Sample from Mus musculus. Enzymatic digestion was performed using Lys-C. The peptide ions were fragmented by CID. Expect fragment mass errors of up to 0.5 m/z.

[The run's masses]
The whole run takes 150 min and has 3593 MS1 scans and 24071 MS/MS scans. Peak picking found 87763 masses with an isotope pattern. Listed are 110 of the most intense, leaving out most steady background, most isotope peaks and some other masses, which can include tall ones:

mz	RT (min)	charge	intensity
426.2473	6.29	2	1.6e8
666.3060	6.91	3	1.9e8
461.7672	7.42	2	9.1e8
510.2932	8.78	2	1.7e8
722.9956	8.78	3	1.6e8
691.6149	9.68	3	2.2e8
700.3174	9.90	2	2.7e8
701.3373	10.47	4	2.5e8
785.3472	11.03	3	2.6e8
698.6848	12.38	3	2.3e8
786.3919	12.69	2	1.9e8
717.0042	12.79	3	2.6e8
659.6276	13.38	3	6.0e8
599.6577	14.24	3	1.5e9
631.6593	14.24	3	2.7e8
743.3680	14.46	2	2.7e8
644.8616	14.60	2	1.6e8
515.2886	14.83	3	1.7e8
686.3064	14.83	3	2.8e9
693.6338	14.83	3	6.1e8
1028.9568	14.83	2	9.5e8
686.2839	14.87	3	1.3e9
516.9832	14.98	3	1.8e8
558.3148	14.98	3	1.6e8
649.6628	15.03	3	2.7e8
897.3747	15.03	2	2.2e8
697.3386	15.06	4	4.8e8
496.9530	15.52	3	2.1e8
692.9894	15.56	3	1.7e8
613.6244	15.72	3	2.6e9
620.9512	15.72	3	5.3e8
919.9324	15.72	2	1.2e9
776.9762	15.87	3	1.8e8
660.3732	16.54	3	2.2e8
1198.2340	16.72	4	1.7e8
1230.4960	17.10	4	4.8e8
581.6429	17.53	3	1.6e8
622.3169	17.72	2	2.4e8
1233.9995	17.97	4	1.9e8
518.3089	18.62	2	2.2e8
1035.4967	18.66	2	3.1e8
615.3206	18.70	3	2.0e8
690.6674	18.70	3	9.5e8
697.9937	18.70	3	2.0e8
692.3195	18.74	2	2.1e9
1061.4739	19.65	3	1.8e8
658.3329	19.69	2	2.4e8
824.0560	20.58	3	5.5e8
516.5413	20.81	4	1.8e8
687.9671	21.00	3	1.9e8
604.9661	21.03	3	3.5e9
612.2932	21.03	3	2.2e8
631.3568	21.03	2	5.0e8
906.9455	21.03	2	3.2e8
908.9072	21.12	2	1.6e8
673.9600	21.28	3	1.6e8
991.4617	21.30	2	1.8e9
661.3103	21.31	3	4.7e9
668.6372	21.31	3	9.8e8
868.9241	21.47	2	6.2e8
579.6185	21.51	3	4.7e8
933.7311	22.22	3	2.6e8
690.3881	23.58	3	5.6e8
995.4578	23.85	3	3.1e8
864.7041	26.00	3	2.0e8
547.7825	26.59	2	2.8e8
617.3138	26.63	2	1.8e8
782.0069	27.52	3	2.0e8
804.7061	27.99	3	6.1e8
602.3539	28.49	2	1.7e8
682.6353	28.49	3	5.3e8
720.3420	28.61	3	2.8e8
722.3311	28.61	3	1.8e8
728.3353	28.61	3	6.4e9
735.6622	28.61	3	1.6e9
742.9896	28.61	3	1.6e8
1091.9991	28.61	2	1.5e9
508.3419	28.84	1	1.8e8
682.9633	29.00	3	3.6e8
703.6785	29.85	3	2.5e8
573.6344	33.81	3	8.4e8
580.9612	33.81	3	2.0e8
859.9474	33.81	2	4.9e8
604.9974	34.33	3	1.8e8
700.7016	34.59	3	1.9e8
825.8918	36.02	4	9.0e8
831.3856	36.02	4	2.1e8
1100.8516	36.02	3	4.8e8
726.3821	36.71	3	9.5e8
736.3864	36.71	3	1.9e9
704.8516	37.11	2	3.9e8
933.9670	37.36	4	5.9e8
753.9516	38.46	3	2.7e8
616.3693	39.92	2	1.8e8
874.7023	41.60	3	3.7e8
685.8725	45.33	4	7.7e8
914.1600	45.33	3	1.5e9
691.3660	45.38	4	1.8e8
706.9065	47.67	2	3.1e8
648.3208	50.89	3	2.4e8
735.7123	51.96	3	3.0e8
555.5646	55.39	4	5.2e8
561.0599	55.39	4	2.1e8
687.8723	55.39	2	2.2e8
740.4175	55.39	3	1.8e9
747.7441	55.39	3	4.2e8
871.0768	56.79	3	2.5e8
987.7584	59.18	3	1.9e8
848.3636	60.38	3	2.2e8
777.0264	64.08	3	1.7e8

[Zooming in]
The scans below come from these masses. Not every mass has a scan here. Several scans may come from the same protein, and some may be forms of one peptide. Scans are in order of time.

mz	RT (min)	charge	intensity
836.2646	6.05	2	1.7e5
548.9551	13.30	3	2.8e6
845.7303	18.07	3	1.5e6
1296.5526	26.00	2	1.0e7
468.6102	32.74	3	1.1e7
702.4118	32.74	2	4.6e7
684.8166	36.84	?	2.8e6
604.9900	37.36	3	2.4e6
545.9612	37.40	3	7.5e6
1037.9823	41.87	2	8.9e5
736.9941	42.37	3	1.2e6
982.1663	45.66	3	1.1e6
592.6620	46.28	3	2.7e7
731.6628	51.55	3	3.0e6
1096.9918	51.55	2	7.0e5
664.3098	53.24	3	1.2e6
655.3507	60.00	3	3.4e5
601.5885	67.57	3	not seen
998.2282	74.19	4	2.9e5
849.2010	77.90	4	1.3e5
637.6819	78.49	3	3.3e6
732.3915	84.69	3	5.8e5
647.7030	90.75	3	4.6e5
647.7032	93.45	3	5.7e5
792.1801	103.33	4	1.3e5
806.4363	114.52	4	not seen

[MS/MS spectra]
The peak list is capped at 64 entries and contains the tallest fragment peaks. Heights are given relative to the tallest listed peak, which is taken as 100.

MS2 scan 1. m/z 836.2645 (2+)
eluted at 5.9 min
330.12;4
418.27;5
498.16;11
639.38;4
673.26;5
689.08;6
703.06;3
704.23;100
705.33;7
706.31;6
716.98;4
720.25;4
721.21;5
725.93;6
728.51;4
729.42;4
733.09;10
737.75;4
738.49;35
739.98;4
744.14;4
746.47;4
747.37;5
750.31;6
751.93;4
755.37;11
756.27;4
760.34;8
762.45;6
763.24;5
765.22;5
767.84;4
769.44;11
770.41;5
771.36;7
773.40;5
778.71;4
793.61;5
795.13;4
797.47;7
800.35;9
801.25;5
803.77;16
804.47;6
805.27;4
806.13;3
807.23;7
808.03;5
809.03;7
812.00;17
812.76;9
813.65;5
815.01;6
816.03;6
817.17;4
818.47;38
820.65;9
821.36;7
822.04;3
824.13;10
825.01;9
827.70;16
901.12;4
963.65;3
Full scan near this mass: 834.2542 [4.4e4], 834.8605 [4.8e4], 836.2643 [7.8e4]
Candidate: unknown

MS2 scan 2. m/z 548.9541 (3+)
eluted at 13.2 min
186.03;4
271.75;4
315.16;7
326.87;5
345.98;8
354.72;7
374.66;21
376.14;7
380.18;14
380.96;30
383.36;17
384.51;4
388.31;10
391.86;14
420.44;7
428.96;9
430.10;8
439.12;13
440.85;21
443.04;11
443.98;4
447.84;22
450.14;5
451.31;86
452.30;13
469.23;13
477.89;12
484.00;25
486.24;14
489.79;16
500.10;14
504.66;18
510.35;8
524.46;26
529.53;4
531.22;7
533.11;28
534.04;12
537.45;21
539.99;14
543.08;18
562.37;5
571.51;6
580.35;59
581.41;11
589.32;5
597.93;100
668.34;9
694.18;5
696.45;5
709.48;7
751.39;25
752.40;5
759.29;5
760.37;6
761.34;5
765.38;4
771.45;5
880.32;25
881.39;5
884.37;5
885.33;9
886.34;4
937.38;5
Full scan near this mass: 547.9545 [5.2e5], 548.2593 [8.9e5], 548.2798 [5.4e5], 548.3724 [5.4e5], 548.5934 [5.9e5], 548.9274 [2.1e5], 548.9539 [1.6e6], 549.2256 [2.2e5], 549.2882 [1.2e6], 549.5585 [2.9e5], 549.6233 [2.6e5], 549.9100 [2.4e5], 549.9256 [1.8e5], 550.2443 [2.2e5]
Candidate: [TMTpro]-T[Phospho]PPAEGQEK[TMTpro] [99%]
Matched peaks:
354.72,y_3++
376.14,b_4++
383.36,y_4++
391.86,b_5-H3PO4++
420.44,b_6-H3PO4++
440.85,b_5++
447.84,y_5++
451.31,y_1+
452.30,y_1+ 13C
469.23,b_6++
486.24,b_1+
524.46,b_7-H2O++
533.11,b_7++
543.08,p-H2O+++
562.37,y_2-H2O+
580.35,y_2+
581.41,y_2+ 13C
597.93,b_8++
751.39,b_4+
752.40,b_4+ 13C
765.38,y_4+
880.32,b_5+
881.39,b_5+ 13C
937.38,b_6+

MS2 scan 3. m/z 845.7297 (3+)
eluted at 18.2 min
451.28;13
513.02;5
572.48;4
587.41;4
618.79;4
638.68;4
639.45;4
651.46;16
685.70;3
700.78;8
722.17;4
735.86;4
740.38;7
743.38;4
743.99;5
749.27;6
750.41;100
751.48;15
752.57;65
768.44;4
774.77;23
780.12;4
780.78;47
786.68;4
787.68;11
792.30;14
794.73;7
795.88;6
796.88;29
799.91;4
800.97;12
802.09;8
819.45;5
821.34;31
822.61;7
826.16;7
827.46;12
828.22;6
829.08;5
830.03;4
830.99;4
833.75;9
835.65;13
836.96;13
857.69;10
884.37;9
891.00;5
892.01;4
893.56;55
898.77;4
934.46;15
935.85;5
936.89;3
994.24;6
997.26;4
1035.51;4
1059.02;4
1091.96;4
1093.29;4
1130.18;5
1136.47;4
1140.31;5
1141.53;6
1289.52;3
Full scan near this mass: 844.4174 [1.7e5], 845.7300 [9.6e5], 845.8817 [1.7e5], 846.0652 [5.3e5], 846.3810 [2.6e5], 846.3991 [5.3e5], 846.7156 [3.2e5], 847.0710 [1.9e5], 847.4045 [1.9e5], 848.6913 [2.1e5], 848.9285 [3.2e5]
Candidate: [TMTpro]-GSETGSET[Phospho]HESDLAPSDK[TMTpro] [75%]; [TMTpro]-GSETGSETHES[Phospho]DLAPSDK[TMTpro] [10%]; [TMTpro]-GS[Phospho]ETGSETHESDLAPSDK[TMTpro] [5%]
Matched peaks for the first candidate:
451.28,y_1+
651.46,b_10-H3PO4++
700.78,b_10++
743.38,y_11-H3PO4++
750.41,y_4+
751.48,y_4+ 13C
752.57,b_12-H3PO4++
792.30,y_11++ or b_12-H2O++
821.34,y_5+
857.69,b_13++
884.37,b_14-H2O++
893.56,b_14++
934.46,y_6+
994.24,b_17-H3PO4++
1136.47,y_8+

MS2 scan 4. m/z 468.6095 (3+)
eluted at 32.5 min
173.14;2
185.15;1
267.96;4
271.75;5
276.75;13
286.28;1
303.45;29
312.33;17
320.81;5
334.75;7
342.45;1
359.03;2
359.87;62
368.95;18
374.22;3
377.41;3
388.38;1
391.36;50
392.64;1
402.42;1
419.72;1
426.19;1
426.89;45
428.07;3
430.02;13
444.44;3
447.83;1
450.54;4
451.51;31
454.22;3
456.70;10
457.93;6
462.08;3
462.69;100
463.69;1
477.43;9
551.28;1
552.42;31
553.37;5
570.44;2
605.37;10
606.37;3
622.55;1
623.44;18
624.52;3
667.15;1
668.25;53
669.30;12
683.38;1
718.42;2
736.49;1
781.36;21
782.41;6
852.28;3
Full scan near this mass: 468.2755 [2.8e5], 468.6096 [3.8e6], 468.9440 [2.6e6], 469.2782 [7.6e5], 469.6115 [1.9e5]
Candidate: [TMTpro]-S[Phospho]PVLATK[TMTpro] [95%]
Matched peaks:
276.75,y_2++
312.33,y_3++
359.87,y_4-H2O++
368.95,y_4++
391.36,b_4++
426.89,b_5++
451.51,y_1+
462.69,p-H2O+++
477.43,b_6++
552.42,y_2+
553.37,y_2+ 13C
605.37,y_3-H2O+
623.44,y_3+
624.52,y_3+ 13C
668.25,b_3+
669.30,b_3+ 13C
683.38,b_4-H3PO4+
781.36,b_4+
782.41,b_4+ 13C

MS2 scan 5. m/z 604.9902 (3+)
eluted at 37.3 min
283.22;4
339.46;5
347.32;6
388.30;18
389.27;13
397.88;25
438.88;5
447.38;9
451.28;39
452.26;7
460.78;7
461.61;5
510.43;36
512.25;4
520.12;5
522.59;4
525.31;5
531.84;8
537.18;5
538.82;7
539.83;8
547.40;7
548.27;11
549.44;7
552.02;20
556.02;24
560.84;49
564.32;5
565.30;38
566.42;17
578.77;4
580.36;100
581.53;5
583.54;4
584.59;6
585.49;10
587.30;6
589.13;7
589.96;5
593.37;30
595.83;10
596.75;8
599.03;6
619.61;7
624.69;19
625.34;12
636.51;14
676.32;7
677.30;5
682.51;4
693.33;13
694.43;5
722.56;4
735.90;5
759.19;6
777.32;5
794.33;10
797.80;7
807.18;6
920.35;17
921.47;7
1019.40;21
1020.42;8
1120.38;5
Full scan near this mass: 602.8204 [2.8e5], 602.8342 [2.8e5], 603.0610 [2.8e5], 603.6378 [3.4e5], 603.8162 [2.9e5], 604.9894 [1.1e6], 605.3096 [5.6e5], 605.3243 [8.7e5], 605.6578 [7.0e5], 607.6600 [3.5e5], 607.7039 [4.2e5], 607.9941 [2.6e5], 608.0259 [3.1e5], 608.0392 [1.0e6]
Candidate: [Acetyl]-SS[Phospho]SRPVALVTGANK[TMTpro] [55%]; [Acetyl]-SSS[Phospho]RPVALVTGANK[TMTpro] [30%]; [Acetyl]-S[Phospho]SSRPVALVTGANK[TMTpro] [15%]
Matched peaks for the first candidate:
397.88,y_5++
447.38,y_6++
451.28,y_1+
452.26,y_1+ 13C
460.78,b_8++
510.43,b_9++
548.27,y_2-NH3+
560.84,b_10++
565.30,y_2+
566.42,y_2+ 13C
624.69,b_12++
636.51,y_3+
676.32,y_4-NH3+
693.33,y_4+
694.43,y_4+ 13C
794.33,y_5+
807.18,b_7+
920.35,b_8+
1019.40,b_9+
1020.42,b_9+ 13C
1120.38,b_10+

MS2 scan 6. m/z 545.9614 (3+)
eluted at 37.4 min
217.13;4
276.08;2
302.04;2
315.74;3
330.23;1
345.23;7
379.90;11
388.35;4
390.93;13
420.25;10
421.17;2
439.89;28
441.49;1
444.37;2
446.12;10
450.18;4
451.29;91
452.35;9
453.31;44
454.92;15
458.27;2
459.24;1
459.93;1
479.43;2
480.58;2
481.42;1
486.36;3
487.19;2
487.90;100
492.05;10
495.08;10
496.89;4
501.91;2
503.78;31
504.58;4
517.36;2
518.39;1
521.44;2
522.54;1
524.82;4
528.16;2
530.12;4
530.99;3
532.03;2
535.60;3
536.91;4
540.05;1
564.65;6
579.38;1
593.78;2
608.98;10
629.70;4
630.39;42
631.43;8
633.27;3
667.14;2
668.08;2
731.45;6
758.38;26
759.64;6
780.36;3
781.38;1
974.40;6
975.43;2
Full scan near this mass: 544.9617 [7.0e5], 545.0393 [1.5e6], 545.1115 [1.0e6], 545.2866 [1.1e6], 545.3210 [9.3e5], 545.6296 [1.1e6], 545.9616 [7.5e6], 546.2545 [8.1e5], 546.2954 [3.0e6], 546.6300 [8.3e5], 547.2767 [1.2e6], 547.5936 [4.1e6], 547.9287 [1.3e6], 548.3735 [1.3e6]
Candidate: [TMTpro]-DPIQM[Oxidation]S[Phospho]LK[TMTpro] [99%]
Matched peaks:
379.90,b_4++
390.93,y_4-H3PO4++
420.25,b_1+
421.17,b_1+ 13C
439.89,y_4++
451.29,y_1+
452.35,y_1+ 13C
453.31,b_5++
454.92,y_5-H3PO4++
487.90,b_6-H3PO4++
503.78,y_5++
536.91,b_6++
608.98,y_7++
630.39,b_3+
631.43,b_3+ 13C
731.45,y_3+
758.38,b_4+

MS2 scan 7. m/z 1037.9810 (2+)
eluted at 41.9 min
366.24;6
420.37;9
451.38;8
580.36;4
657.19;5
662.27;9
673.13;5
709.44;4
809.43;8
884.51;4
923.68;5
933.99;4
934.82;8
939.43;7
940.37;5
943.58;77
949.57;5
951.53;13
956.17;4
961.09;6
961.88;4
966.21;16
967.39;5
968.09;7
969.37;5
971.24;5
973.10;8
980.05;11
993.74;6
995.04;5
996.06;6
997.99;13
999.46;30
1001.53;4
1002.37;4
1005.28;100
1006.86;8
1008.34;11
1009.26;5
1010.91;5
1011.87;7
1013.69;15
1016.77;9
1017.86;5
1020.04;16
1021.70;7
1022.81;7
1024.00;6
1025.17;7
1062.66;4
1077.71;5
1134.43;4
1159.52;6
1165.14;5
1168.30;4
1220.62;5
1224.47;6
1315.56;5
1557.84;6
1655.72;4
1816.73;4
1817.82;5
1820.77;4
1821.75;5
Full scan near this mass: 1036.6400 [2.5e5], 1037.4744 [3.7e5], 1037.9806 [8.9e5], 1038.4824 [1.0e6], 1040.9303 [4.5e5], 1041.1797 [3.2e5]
Candidate: [TMTpro]-DLEFC[Carbamidomethyl]S[Phospho]TEEEK[TMTpro] [75%]; [TMTpro]-DLEFC[Carbamidomethyl]ST[Phospho]EEEK[TMTpro] [10%]
Matched peaks for the first candidate:
420.37,b_1+
451.38,y_1+
580.36,y_2+
662.27,b_3+
709.44,y_3+
809.43,b_4+
939.43,y_5+
940.37,y_5+ 13C
951.53,b_5-H2O+
969.37,b_5+
1008.34,y_6-H3PO4+
1009.26,y_6-H3PO4+ 13C
1315.56,y_8-H3PO4+
1557.84,y_10-H3PO4+
1655.72,y_10+

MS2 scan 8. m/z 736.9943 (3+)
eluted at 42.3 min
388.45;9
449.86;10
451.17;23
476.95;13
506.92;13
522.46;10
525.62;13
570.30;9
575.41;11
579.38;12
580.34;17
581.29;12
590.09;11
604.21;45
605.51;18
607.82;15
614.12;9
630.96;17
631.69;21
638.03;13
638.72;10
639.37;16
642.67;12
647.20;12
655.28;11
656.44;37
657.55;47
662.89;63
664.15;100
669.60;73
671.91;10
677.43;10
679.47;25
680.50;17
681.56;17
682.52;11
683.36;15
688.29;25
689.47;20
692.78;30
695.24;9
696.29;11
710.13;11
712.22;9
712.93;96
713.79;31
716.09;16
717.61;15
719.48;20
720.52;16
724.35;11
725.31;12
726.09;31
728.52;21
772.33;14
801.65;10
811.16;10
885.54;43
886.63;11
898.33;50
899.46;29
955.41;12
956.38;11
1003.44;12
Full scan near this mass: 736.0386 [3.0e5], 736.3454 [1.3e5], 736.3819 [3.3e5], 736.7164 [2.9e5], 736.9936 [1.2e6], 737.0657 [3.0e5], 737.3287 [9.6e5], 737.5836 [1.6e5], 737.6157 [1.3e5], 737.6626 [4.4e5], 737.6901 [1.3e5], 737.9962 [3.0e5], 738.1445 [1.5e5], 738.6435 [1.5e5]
Candidate: [TMTpro]-LADMYGGM[Oxidation]DS[Phospho]DK[TMTpro]DS [85%]; something unlisted [15%]
Matched peaks:
506.92,b_7++
580.34,b_8++
604.21,b_3+
638.03,b_9++
656.44,y_9++
898.33,b_5+
899.46,b_5+ 13C
955.41,b_6+
1003.44,b_13-H3PO4++

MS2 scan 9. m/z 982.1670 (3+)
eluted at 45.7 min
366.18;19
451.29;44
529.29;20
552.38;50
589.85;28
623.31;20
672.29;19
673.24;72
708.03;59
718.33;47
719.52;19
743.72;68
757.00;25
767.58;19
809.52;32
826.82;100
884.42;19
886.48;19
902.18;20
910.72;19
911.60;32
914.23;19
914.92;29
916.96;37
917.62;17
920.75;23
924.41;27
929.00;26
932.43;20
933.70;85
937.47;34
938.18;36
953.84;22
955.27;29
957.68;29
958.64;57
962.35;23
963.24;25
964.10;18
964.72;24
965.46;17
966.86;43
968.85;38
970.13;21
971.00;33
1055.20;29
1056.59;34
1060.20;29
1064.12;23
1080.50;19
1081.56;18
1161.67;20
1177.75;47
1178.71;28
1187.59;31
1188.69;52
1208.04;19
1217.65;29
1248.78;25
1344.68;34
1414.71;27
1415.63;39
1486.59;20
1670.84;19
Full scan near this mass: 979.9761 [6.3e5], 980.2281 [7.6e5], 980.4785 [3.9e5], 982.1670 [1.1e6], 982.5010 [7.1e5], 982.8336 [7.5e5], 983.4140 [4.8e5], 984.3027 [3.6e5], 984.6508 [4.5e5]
Candidate: [TMTpro]-QADVPAAVTDAAATT[Phospho]PAAEDAATK[TMTpro] [80%]; [TMTpro]-QADVPAAVTDAAAT[Phospho]TPAAEDAATK[TMTpro] [15%]
Matched peaks for the first candidate:
451.29,y_1+
552.38,y_2+
623.31,y_3+
708.03,b_12++
718.33,b_4+
719.52,b_4+ 13C
743.72,b_13++
757.00,y_12-H2O++
809.52,y_5+
884.42,b_15++ or b_16-H3PO4++
886.48,b_6+
955.27,b_18-H3PO4++
957.68,b_7+
968.85,b_17++
1056.59,b_8+
1080.50,y_8+
1161.67,b_21++
1177.75,y_9+
1178.71,y_9+ 13C
1414.71,b_12+

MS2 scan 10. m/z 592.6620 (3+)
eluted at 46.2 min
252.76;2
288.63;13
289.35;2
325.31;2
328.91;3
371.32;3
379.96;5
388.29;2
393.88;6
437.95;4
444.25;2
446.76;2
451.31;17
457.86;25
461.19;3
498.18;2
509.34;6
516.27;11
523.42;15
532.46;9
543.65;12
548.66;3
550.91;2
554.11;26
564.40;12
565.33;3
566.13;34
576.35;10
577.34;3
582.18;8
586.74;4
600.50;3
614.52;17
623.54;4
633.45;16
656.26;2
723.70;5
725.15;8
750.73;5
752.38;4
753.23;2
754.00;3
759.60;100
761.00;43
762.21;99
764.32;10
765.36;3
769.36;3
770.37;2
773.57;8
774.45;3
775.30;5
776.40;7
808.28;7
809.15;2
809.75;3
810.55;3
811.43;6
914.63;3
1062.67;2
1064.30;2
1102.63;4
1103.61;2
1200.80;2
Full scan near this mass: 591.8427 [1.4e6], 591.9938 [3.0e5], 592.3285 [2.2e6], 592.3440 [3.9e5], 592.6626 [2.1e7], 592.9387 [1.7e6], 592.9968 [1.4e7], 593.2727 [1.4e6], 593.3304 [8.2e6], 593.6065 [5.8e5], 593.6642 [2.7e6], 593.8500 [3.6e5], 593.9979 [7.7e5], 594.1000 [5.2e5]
Candidate: [TMTpro]-RDPIQMS[Phospho]LK[TMTpro] [99%]
Matched peaks:
288.63,b_2++
393.88,b_4++
446.76,y_5-H3PO4++
451.31,y_1+
457.86,b_5++
461.19,b_1+
523.42,b_6++
543.65,y_6-H2O++ or y_6-NH3++
564.40,y_2+
565.33,y_2+ 13C
576.35,b_2+
577.34,b_2+ 13C
614.52,b_8-H3PO4++
633.45,y_3-H3PO4+
764.32,y_4-H3PO4+
765.36,y_4-H3PO4+ 13C
914.63,b_5+
1102.63,y_7-H3PO4+
1200.80,y_7+

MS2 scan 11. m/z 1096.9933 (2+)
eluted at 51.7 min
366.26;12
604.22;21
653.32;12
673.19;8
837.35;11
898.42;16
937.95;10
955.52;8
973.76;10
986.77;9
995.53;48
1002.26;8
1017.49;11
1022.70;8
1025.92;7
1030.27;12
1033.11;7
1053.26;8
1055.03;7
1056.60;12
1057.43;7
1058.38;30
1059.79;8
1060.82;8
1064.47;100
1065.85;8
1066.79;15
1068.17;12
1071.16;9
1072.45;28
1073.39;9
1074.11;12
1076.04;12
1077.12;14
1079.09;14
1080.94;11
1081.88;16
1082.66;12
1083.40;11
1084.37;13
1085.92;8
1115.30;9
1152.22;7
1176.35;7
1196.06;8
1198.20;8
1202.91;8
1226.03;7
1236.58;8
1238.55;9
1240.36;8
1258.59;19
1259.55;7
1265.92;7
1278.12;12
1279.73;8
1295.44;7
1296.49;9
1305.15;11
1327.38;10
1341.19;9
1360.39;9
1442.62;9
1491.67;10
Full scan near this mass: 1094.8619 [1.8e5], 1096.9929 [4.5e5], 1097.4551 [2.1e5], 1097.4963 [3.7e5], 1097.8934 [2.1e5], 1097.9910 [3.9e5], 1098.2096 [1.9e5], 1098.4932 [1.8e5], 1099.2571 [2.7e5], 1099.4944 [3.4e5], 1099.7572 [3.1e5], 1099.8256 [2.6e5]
Against scan 8, this peptide measures about 15.99 Da lighter. The peaks in common include that scan's b_3+, b_5+ and b_6+.
Candidate: [TMTpro]-LADMYGGMDS[Phospho]DK[TMTpro]DS [99%]
Matched peaks:
604.22,b_3+
653.32,y_3+
837.35,y_5-H3PO4+
898.42,b_5+
937.95,b_12-H3PO4++
955.52,b_6+
995.53,b_13-H3PO4++
1083.40,y_7-H3PO4+
1238.55,y_8+
1258.59,b_9+
1259.55,b_9+ 13C
1295.44,y_9+
1327.38,b_10-H3PO4+
1360.39,y_10-H3PO4+
1442.62,b_11-H3PO4+
1491.67,y_11-H3PO4+

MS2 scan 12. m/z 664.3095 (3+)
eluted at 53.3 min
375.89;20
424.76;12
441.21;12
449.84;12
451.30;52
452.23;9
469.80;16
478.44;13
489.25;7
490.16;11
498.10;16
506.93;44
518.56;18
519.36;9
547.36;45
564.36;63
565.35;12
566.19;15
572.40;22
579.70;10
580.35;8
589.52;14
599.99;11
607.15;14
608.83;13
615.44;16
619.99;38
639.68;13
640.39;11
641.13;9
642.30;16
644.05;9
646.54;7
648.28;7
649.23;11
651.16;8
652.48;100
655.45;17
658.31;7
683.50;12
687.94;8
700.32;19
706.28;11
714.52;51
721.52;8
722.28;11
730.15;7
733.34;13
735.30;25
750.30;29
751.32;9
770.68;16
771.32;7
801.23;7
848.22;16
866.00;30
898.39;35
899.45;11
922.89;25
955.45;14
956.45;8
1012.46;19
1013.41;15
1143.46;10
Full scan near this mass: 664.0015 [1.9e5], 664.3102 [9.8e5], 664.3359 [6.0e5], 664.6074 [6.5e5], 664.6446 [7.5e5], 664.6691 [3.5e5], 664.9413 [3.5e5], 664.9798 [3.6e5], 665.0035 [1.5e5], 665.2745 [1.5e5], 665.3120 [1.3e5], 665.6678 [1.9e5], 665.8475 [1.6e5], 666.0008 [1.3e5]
Relative to scan 11, the neutral mass is about 202.07 Da lighter. Recurring here: that scan's b_5+ and b_6+. Shifted by that mass: scan 11's y_3+ to 451.30 (y_1+ here).
Candidate: [TMTpro]-LADMYGGMDS[Phospho]DK[TMTpro] [99%]
Matched peaks:
424.76,y_4++
451.30,y_1+
452.23,y_1+ 13C
478.44,b_6++
489.25,b_2+
490.16,y_5++
506.93,b_7++
547.36,y_7++
566.19,y_2+
572.40,b_8++
579.70,y_8-H3PO4++
658.31,p-H2O+++
733.34,y_3+
735.30,b_4+
750.30,y_4-H3PO4+
751.32,y_4-H3PO4+ 13C
770.68,b_11++
848.22,y_4+
898.39,b_5+
899.45,b_5+ 13C
955.45,b_6+
956.45,b_6+ 13C
1012.46,b_7+
1013.41,b_7+ 13C
1143.46,b_8+

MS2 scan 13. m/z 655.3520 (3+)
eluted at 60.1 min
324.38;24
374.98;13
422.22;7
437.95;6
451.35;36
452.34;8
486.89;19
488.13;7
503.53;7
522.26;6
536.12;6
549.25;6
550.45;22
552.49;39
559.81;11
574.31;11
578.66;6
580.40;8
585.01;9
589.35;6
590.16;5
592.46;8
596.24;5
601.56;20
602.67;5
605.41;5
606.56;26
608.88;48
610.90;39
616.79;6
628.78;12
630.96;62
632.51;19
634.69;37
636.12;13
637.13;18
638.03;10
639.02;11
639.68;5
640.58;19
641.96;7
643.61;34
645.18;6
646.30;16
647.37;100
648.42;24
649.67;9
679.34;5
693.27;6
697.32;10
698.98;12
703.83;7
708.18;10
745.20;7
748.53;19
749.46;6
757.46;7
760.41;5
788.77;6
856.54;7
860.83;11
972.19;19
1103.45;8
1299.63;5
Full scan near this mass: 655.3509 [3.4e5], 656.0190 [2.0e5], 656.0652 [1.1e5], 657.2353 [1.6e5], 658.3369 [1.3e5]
Candidate: [TMTpro]-GNS[Phospho]SLEMLTPVK[TMTpro] [55%]; [TMTpro]-GNSS[Phospho]LEMLTPVK[TMTpro] [45%]
Matched peaks for the first candidate:
324.38,y_3++
374.98,y_4++
437.95,b_6-H3PO4++
451.35,y_1+
452.34,y_1+ 13C
486.89,b_6++
503.53,b_7-H3PO4++
550.45,y_2+
552.49,b_7++
559.81,b_8-H3PO4++
608.88,b_8++
632.51,b_4-H3PO4+
647.37,y_3+
648.42,y_3+ 13C
698.98,b_10-H2O++
708.18,b_10++ or b_11-H3PO4++
748.53,y_4+
749.46,y_4+ 13C
757.46,b_11++
1103.45,b_7+
1299.63,b_9-H2O+

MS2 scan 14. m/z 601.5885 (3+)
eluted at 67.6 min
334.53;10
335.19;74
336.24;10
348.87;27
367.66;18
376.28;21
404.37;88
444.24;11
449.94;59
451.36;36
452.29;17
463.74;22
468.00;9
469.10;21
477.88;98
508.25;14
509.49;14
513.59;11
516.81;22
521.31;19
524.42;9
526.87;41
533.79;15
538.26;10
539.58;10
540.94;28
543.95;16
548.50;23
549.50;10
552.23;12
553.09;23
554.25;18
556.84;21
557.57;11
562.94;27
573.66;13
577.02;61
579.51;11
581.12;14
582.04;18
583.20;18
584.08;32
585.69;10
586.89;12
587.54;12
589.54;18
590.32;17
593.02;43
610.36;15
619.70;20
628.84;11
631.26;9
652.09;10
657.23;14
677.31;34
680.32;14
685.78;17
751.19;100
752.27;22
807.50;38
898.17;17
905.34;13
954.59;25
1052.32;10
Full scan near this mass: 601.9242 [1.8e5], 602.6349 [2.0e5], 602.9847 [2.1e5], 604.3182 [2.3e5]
Candidate: [TMTpro]-FSAS[Phospho]QFWDDC[Carbamidomethyl]R [95%]
Matched peaks:
335.19,y_2+
376.28,y_5++
404.37,b_5-H3PO4++
449.94,y_3+ or y_6++
477.88,b_6-H3PO4++
513.59,y_7++
521.31,b_2-H2O+
526.87,b_6++
610.36,b_3+
619.70,b_7++
677.31,b_8++
685.78,b_9-H3PO4++
751.19,y_5+
752.27,y_5+ 13C
898.17,y_6+
905.34,b_5+
1052.32,b_6+

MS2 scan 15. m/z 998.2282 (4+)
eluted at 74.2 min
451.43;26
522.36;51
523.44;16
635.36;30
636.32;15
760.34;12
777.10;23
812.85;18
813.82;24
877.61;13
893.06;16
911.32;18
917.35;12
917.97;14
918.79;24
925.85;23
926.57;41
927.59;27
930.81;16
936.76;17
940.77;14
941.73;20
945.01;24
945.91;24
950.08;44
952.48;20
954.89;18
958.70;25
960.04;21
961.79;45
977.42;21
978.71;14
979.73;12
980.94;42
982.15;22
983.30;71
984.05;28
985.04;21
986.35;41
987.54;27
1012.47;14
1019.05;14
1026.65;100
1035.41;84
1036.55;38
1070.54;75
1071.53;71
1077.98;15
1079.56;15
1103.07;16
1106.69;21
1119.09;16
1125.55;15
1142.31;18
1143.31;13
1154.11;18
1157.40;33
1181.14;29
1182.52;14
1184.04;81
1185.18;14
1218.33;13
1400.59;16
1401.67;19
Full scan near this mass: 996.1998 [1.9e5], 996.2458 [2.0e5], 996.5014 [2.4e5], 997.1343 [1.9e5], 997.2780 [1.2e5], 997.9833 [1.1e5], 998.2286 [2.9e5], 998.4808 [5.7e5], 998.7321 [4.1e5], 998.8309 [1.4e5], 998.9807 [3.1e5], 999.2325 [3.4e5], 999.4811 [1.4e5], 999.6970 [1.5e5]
Candidate: [TMTpro]-TNDGGLAAGS[Phospho]PAMHVASFAPEPC[Carbamidomethyl]TDNSDSLIAK[TMTpro] [75%]; [TMTpro]-T[Phospho]NDGGLAAGSPAMHVASFAPEPC[Carbamidomethyl]TDNSDSLIAK[TMTpro] [5%]; something unlisted [20%]
Matched peaks for the first candidate:
451.43,y_1+
522.36,y_2+
523.44,y_2+ 13C
635.36,y_3+ or b_3+
877.61,y_13++
917.97,b_16++
961.79,b_17++ or y_15++
977.42,y_24+++
1035.41,y_16++ or b_18++
1070.54,b_19++
1119.09,b_20++
1184.04,b_21++

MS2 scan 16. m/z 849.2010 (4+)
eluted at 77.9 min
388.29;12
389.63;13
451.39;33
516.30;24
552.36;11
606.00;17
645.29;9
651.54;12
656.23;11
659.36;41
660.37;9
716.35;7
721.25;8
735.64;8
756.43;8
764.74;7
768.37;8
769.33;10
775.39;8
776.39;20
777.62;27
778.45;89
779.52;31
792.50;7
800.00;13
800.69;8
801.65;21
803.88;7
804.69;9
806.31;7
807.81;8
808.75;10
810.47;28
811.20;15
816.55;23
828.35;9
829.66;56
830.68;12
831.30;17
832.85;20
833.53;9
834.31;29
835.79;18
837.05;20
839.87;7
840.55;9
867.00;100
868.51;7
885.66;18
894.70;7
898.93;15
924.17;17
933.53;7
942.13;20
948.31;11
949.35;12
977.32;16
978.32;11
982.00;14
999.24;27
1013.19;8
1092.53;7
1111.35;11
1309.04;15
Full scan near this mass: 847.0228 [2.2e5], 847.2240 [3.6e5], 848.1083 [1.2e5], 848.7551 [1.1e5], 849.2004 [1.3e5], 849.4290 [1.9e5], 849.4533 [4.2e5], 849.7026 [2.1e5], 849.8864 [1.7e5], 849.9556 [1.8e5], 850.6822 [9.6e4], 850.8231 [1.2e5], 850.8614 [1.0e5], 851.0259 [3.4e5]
Candidate: [TMTpro]-LQIPGDTDSS[Phospho]EIELAETK[TMTpro]PTEK[TMTpro] [35%]; [TMTpro]-LQIPGDTDS[Phospho]SEIELAETK[TMTpro]PTEK[TMTpro] [30%]; [TMTpro]-LQIPGDT[Phospho]DSSEIELAETK[TMTpro]PTEK[TMTpro] [20%]; something unlisted [15%]
Matched peaks for the first candidate:
451.39,y_1+
606.00,y_5++
659.36,b_3+
660.37,b_3+ 13C
721.25,y_7++
778.45,y_4+
779.52,y_4+ 13C
885.66,b_13++
942.13,b_14++
977.32,b_15++
1092.53,b_17++
1309.04,b_18++

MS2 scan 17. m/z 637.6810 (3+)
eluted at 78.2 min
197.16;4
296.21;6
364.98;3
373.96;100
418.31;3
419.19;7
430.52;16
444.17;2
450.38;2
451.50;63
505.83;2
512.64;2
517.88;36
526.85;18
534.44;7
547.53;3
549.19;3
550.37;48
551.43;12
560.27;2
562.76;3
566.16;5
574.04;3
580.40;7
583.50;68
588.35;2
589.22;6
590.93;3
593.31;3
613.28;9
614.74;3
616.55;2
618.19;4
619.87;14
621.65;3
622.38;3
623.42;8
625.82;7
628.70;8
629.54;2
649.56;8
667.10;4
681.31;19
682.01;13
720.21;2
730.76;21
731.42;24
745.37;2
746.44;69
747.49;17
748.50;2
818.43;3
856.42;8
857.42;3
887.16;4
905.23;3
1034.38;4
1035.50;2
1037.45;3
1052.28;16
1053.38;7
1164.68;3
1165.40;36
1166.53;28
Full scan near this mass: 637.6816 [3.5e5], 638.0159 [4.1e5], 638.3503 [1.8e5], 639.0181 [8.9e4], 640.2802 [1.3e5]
Candidate: [TMTpro]-TNS[Phospho]MSFLPVVK[TMTpro] [75%]; [TMTpro]-T[Phospho]NSMSFLPVVK[TMTpro] [20%]
Matched peaks for the first candidate:
373.96,y_4++
430.52,y_5++
451.50,y_1+
517.88,b_6-H2O++
526.85,b_6++
534.44,b_7-H3PO4++
547.53,y_7++
550.37,y_2+
551.43,y_2+ 13C
583.50,b_7++
589.22,b_3-H3PO4+
613.28,y_8++
649.56,y_3+
681.31,b_9++
682.01,b_10-H3PO4++
720.21,b_4-H3PO4+
730.76,b_10++
746.44,y_4+
747.49,y_4+ 13C
818.43,b_4+
905.23,b_5+
1034.38,b_6-H2O+
1035.50,b_6-H2O+ 13C
1052.28,b_6+
1053.38,b_6+ 13C
1164.68,b_8-H3PO4+
1165.40,b_7+
1166.53,b_7+ 13C

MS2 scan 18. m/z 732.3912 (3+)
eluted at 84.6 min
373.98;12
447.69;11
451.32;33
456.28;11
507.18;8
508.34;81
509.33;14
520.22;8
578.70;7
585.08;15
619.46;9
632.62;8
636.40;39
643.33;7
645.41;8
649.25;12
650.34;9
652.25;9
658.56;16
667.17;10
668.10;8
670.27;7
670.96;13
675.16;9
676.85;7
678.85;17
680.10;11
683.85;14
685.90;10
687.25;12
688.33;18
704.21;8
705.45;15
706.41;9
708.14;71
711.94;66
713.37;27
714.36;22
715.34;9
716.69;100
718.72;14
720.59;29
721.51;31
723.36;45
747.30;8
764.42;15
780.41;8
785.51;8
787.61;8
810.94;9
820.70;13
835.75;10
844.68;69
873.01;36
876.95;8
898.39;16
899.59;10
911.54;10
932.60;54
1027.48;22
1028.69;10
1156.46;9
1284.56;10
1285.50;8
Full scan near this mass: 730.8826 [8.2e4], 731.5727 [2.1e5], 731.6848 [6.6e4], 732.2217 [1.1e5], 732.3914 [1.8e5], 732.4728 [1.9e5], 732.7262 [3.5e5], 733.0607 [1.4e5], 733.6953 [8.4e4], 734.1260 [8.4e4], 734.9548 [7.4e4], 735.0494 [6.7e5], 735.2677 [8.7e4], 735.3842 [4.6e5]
Candidate: [TMTpro]-ISS[Phospho]LLEEQFQQGK[TMTpro] [55%]; [TMTpro]-IS[Phospho]SLLEEQFQQGK[TMTpro] [45%]
Matched peaks for the first candidate:
451.32,y_1+
456.28,y_5++
508.34,y_2+
509.33,y_2+ 13C
520.22,y_6++
578.70,b_7++
585.08,y_7++
636.40,y_3+
649.25,y_8++
716.69,b_9++
764.42,y_4+
780.41,b_10++
785.51,b_4+
844.68,b_11++
873.01,b_12++
898.39,b_5+
911.54,y_5+
1027.48,b_6+
1156.46,b_7+
1284.56,b_8+
1285.50,b_8+ 13C

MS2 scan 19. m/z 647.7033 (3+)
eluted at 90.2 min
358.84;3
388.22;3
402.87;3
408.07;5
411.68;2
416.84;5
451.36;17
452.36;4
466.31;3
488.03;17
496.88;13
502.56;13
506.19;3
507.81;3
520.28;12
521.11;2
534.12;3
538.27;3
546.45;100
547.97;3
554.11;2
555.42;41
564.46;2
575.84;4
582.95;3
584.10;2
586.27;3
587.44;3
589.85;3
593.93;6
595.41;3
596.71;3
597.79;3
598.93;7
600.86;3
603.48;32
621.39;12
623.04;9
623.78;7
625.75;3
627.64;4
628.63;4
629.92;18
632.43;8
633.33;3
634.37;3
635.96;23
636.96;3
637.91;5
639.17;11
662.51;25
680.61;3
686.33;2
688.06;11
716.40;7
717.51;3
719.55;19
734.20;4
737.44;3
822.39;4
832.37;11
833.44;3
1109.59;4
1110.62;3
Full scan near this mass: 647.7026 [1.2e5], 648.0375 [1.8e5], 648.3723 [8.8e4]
Candidate: [TMTpro]-FLASVSTVLTS[Phospho]K[TMTpro] [45%]; [TMTpro]-FIASVSTVLTS[Phospho]K[TMTpro] [45%]; [TMTpro]-FLASVSTVLT[Phospho]SK[TMTpro] [10%]
Matched peaks for the first candidate:
451.36,y_1+
496.88,b_7-H2O++
520.28,y_2-H3PO4+
521.11,y_2-H3PO4+ 13C
546.45,b_8-H2O++
555.42,b_8++
621.39,y_3-H3PO4+
662.51,b_10++
719.55,y_3+
822.39,b_5+
832.37,y_4+
1109.59,b_8+
1110.62,b_8+ 13C

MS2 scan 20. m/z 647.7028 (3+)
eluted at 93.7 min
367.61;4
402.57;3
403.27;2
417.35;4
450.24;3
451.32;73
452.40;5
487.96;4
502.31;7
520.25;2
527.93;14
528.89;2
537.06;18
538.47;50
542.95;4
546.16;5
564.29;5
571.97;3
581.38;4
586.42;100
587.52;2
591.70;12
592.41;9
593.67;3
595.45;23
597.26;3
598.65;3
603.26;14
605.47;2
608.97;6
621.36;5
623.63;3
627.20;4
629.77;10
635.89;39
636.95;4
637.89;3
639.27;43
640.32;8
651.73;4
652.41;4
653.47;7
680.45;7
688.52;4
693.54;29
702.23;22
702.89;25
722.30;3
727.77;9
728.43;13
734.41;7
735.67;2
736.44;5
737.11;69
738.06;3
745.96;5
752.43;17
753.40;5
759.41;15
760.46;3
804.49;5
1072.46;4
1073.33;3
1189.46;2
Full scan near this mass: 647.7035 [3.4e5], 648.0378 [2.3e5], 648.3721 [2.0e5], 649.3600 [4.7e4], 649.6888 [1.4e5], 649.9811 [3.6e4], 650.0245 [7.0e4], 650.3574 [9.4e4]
Candidate: [TMTpro]-FLAS[Phospho]VSTVLTSK[TMTpro] [30%]; [TMTpro]-FIAS[Phospho]VSTVLTSK[TMTpro] [30%]; [TMTpro]-FLASVS[Phospho]TVLTSK[TMTpro] [30%]; [TMTpro]-FLASVST[Phospho]VLTSK[TMTpro] [5%]
Matched peaks for the first candidate:
451.32,y_1+
538.47,y_2+
586.42,b_8-H2O++
595.45,b_8++
603.26,b_9-H3PO4++
621.36,y_3-H2O+
639.27,y_3+
640.32,y_3+ 13C
693.54,b_10-H2O++
702.23,b_10++
734.41,y_4-H2O+
737.11,b_11-H2O++
752.43,y_4+
753.40,y_4+ 13C
804.49,b_5-H3PO4+
1189.46,b_8+

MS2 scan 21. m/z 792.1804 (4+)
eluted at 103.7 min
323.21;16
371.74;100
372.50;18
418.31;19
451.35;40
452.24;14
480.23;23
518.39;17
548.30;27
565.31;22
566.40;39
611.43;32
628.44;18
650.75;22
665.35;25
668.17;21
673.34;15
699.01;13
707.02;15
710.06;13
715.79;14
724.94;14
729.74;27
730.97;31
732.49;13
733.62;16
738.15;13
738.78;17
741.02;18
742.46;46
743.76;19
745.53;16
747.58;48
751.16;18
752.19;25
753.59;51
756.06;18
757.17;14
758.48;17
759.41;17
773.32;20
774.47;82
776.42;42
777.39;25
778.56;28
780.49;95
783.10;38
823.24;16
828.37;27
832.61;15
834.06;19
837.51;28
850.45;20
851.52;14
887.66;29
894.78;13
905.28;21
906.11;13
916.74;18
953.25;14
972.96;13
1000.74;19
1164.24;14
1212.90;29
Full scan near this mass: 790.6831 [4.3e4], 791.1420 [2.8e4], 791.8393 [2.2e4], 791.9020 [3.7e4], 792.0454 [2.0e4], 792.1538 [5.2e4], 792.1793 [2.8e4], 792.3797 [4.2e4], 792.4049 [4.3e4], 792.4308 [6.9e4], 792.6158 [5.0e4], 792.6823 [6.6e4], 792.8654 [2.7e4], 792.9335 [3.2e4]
Candidate: [TMTpro]-IPLPTGDTS[Phospho]PEPELLPGDPLPPPK[TMTpro] [70%]; [TMTpro]-IPLPT[Phospho]GDTSPEPELLPGDPLPPPK[TMTpro] [10%]; [TMTpro]-IPLPTGDT[Phospho]SPEPELLPGDPLPPPK[TMTpro] [10%]
Matched peaks for the first candidate:
323.21,y_3++
371.74,y_4++
418.31,b_1+
451.35,y_1+
452.24,y_1+ 13C
548.30,y_2+
611.43,y_9++
628.44,b_3+
742.46,y_4+
837.51,y_13++ or y_5-H2O+
916.74,b_14++
972.96,b_15++ or b_16-H3PO4++

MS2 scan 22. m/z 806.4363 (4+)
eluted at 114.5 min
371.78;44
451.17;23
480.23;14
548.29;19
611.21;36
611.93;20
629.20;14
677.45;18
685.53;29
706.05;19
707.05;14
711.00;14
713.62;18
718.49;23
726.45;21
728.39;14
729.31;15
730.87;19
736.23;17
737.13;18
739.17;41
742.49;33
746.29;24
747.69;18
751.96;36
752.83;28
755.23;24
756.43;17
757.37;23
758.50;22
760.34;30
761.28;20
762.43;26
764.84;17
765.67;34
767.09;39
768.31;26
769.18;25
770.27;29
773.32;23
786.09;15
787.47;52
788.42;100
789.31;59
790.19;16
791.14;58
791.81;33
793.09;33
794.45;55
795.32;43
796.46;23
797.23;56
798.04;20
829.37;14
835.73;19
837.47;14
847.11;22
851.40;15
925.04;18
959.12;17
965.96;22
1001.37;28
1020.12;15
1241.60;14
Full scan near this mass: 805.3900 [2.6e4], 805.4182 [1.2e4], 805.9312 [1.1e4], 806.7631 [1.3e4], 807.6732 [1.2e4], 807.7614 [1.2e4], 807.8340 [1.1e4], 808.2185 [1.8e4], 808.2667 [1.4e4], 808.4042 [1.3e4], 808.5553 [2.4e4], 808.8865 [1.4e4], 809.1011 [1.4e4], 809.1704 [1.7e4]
Candidate: [TMTpro]-GIPLPTGDTS[Phospho]PEPELLPGDPLPPPK[TMTpro] [65%]; [TMTpro]-GIPLPTGDT[Phospho]SPEPELLPGDPLPPPK[TMTpro] [10%]; [TMTpro]-GIPLPT[Phospho]GDTSPEPELLPGDPLPPPK[TMTpro] [10%]; something unlisted [15%]
Matched peaks for the first candidate:
371.78,y_4++
451.17,y_1+
548.29,y_2+
685.53,b_4+
726.45,b_12-H3PO4++
742.49,y_4+
837.47,y_13++ or y_5-H2O+
1001.37,b_17-H3PO4++ or b_16++

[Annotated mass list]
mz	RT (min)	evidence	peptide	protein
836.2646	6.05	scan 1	unlabelled	-
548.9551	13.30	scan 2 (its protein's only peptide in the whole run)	[TMTpro]-T[Phospho]PPAEGQEK[TMTpro]	Tsnax (rests on one peptide)
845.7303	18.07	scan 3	[TMTpro]-GSETGSET[Phospho]HESDLAPSDK[TMTpro] (site uncertain)	Prrc2a
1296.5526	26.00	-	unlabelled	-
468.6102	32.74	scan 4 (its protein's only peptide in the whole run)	[TMTpro]-S[Phospho]PVLATK[TMTpro]	Slc26a6 (rests on one peptide)
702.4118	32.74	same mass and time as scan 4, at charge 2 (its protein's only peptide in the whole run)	[TMTpro]-S[Phospho]PVLATK[TMTpro]	Slc26a6 (rests on one peptide)
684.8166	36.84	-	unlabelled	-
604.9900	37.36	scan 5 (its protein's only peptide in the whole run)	[Acetyl]-SS[Phospho]SRPVALVTGANK[TMTpro] (site uncertain)	Cbr1 (rests on one peptide)
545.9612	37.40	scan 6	[TMTpro]-DPIQM[Oxidation]S[Phospho]LK[TMTpro]	Slc3a1
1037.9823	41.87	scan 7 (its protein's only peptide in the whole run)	[TMTpro]-DLEFC[Carbamidomethyl]S[Phospho]TEEEK[TMTpro] (site uncertain)	Larp7 (rests on one peptide)
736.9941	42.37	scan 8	[TMTpro]-LADMYGGM[Oxidation]DS[Phospho]DK[TMTpro]DS	Cdh6
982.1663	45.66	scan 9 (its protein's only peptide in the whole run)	[TMTpro]-QADVPAAVTDAAATT[Phospho]PAAEDAATK[TMTpro] (site uncertain)	Gap43 (rests on one peptide)
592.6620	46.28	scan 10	[TMTpro]-RDPIQMS[Phospho]LK[TMTpro]	Slc3a1
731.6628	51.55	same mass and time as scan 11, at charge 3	[TMTpro]-LADMYGGMDS[Phospho]DK[TMTpro]DS	Cdh6
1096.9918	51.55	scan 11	[TMTpro]-LADMYGGMDS[Phospho]DK[TMTpro]DS	Cdh6
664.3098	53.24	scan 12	[TMTpro]-LADMYGGMDS[Phospho]DK[TMTpro]	Cdh6
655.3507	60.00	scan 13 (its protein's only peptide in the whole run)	[TMTpro]-GNS[Phospho]SLEMLTPVK[TMTpro] (site uncertain)	Mdm1 (rests on one peptide)
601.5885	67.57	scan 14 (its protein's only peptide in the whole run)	[TMTpro]-FSAS[Phospho]QFWDDC[Carbamidomethyl]R	Slc27a2 (rests on one peptide)
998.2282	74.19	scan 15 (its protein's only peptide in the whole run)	[TMTpro]-TNDGGLAAGS[Phospho]PAMHVASFAPEPC[Carbamidomethyl]TDNSDSLIAK[TMTpro] (site uncertain)	Akap8 (rests on one peptide)
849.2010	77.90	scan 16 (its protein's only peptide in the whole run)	[TMTpro]-LQIPGDTDSS[Phospho]EIELAETK[TMTpro]PTEK[TMTpro] (site uncertain)	Slco1a6 (rests on one peptide)
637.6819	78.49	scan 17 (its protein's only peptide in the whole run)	[TMTpro]-TNS[Phospho]MSFLPVVK[TMTpro] (site uncertain)	Syne2 (rests on one peptide)
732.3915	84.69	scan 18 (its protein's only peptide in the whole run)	[TMTpro]-ISS[Phospho]LLEEQFQQGK[TMTpro] (site uncertain)	Rps8 (rests on one peptide)
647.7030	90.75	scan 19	[TMTpro]-FLASVSTVLTS[Phospho]K[TMTpro] (site uncertain)	Hba (or a close relative)
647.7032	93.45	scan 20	[TMTpro]-FLAS[Phospho]VSTVLTSK[TMTpro] (site uncertain)	Hba (or a close relative)
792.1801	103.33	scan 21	[TMTpro]-IPLPTGDTS[Phospho]PEPELLPGDPLPPPK[TMTpro] (site uncertain)	Eif3g
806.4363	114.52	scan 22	[TMTpro]-GIPLPTGDTS[Phospho]PEPELLPGDPLPPPK[TMTpro] (site uncertain)	Eif3g

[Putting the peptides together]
- Scans 6 and 10: 2 peptides of Amino acid transporter heavy chain SLC3A1 (Slc3a1, Q91WV7). These scans cover residues 8-16 of its 685 residues.
- Scans 8, 11 and 12: 2 peptides of Cadherin-6 (Cdh6, P97326). These scans cover residues 777-790 of its 790 residues.
- Scans 21 and 22: 2 peptides of Eukaryotic translation initiation factor 3 subunit G (Eif3g, Q9Z1D1). These scans cover residues 33-57 of its 320 residues.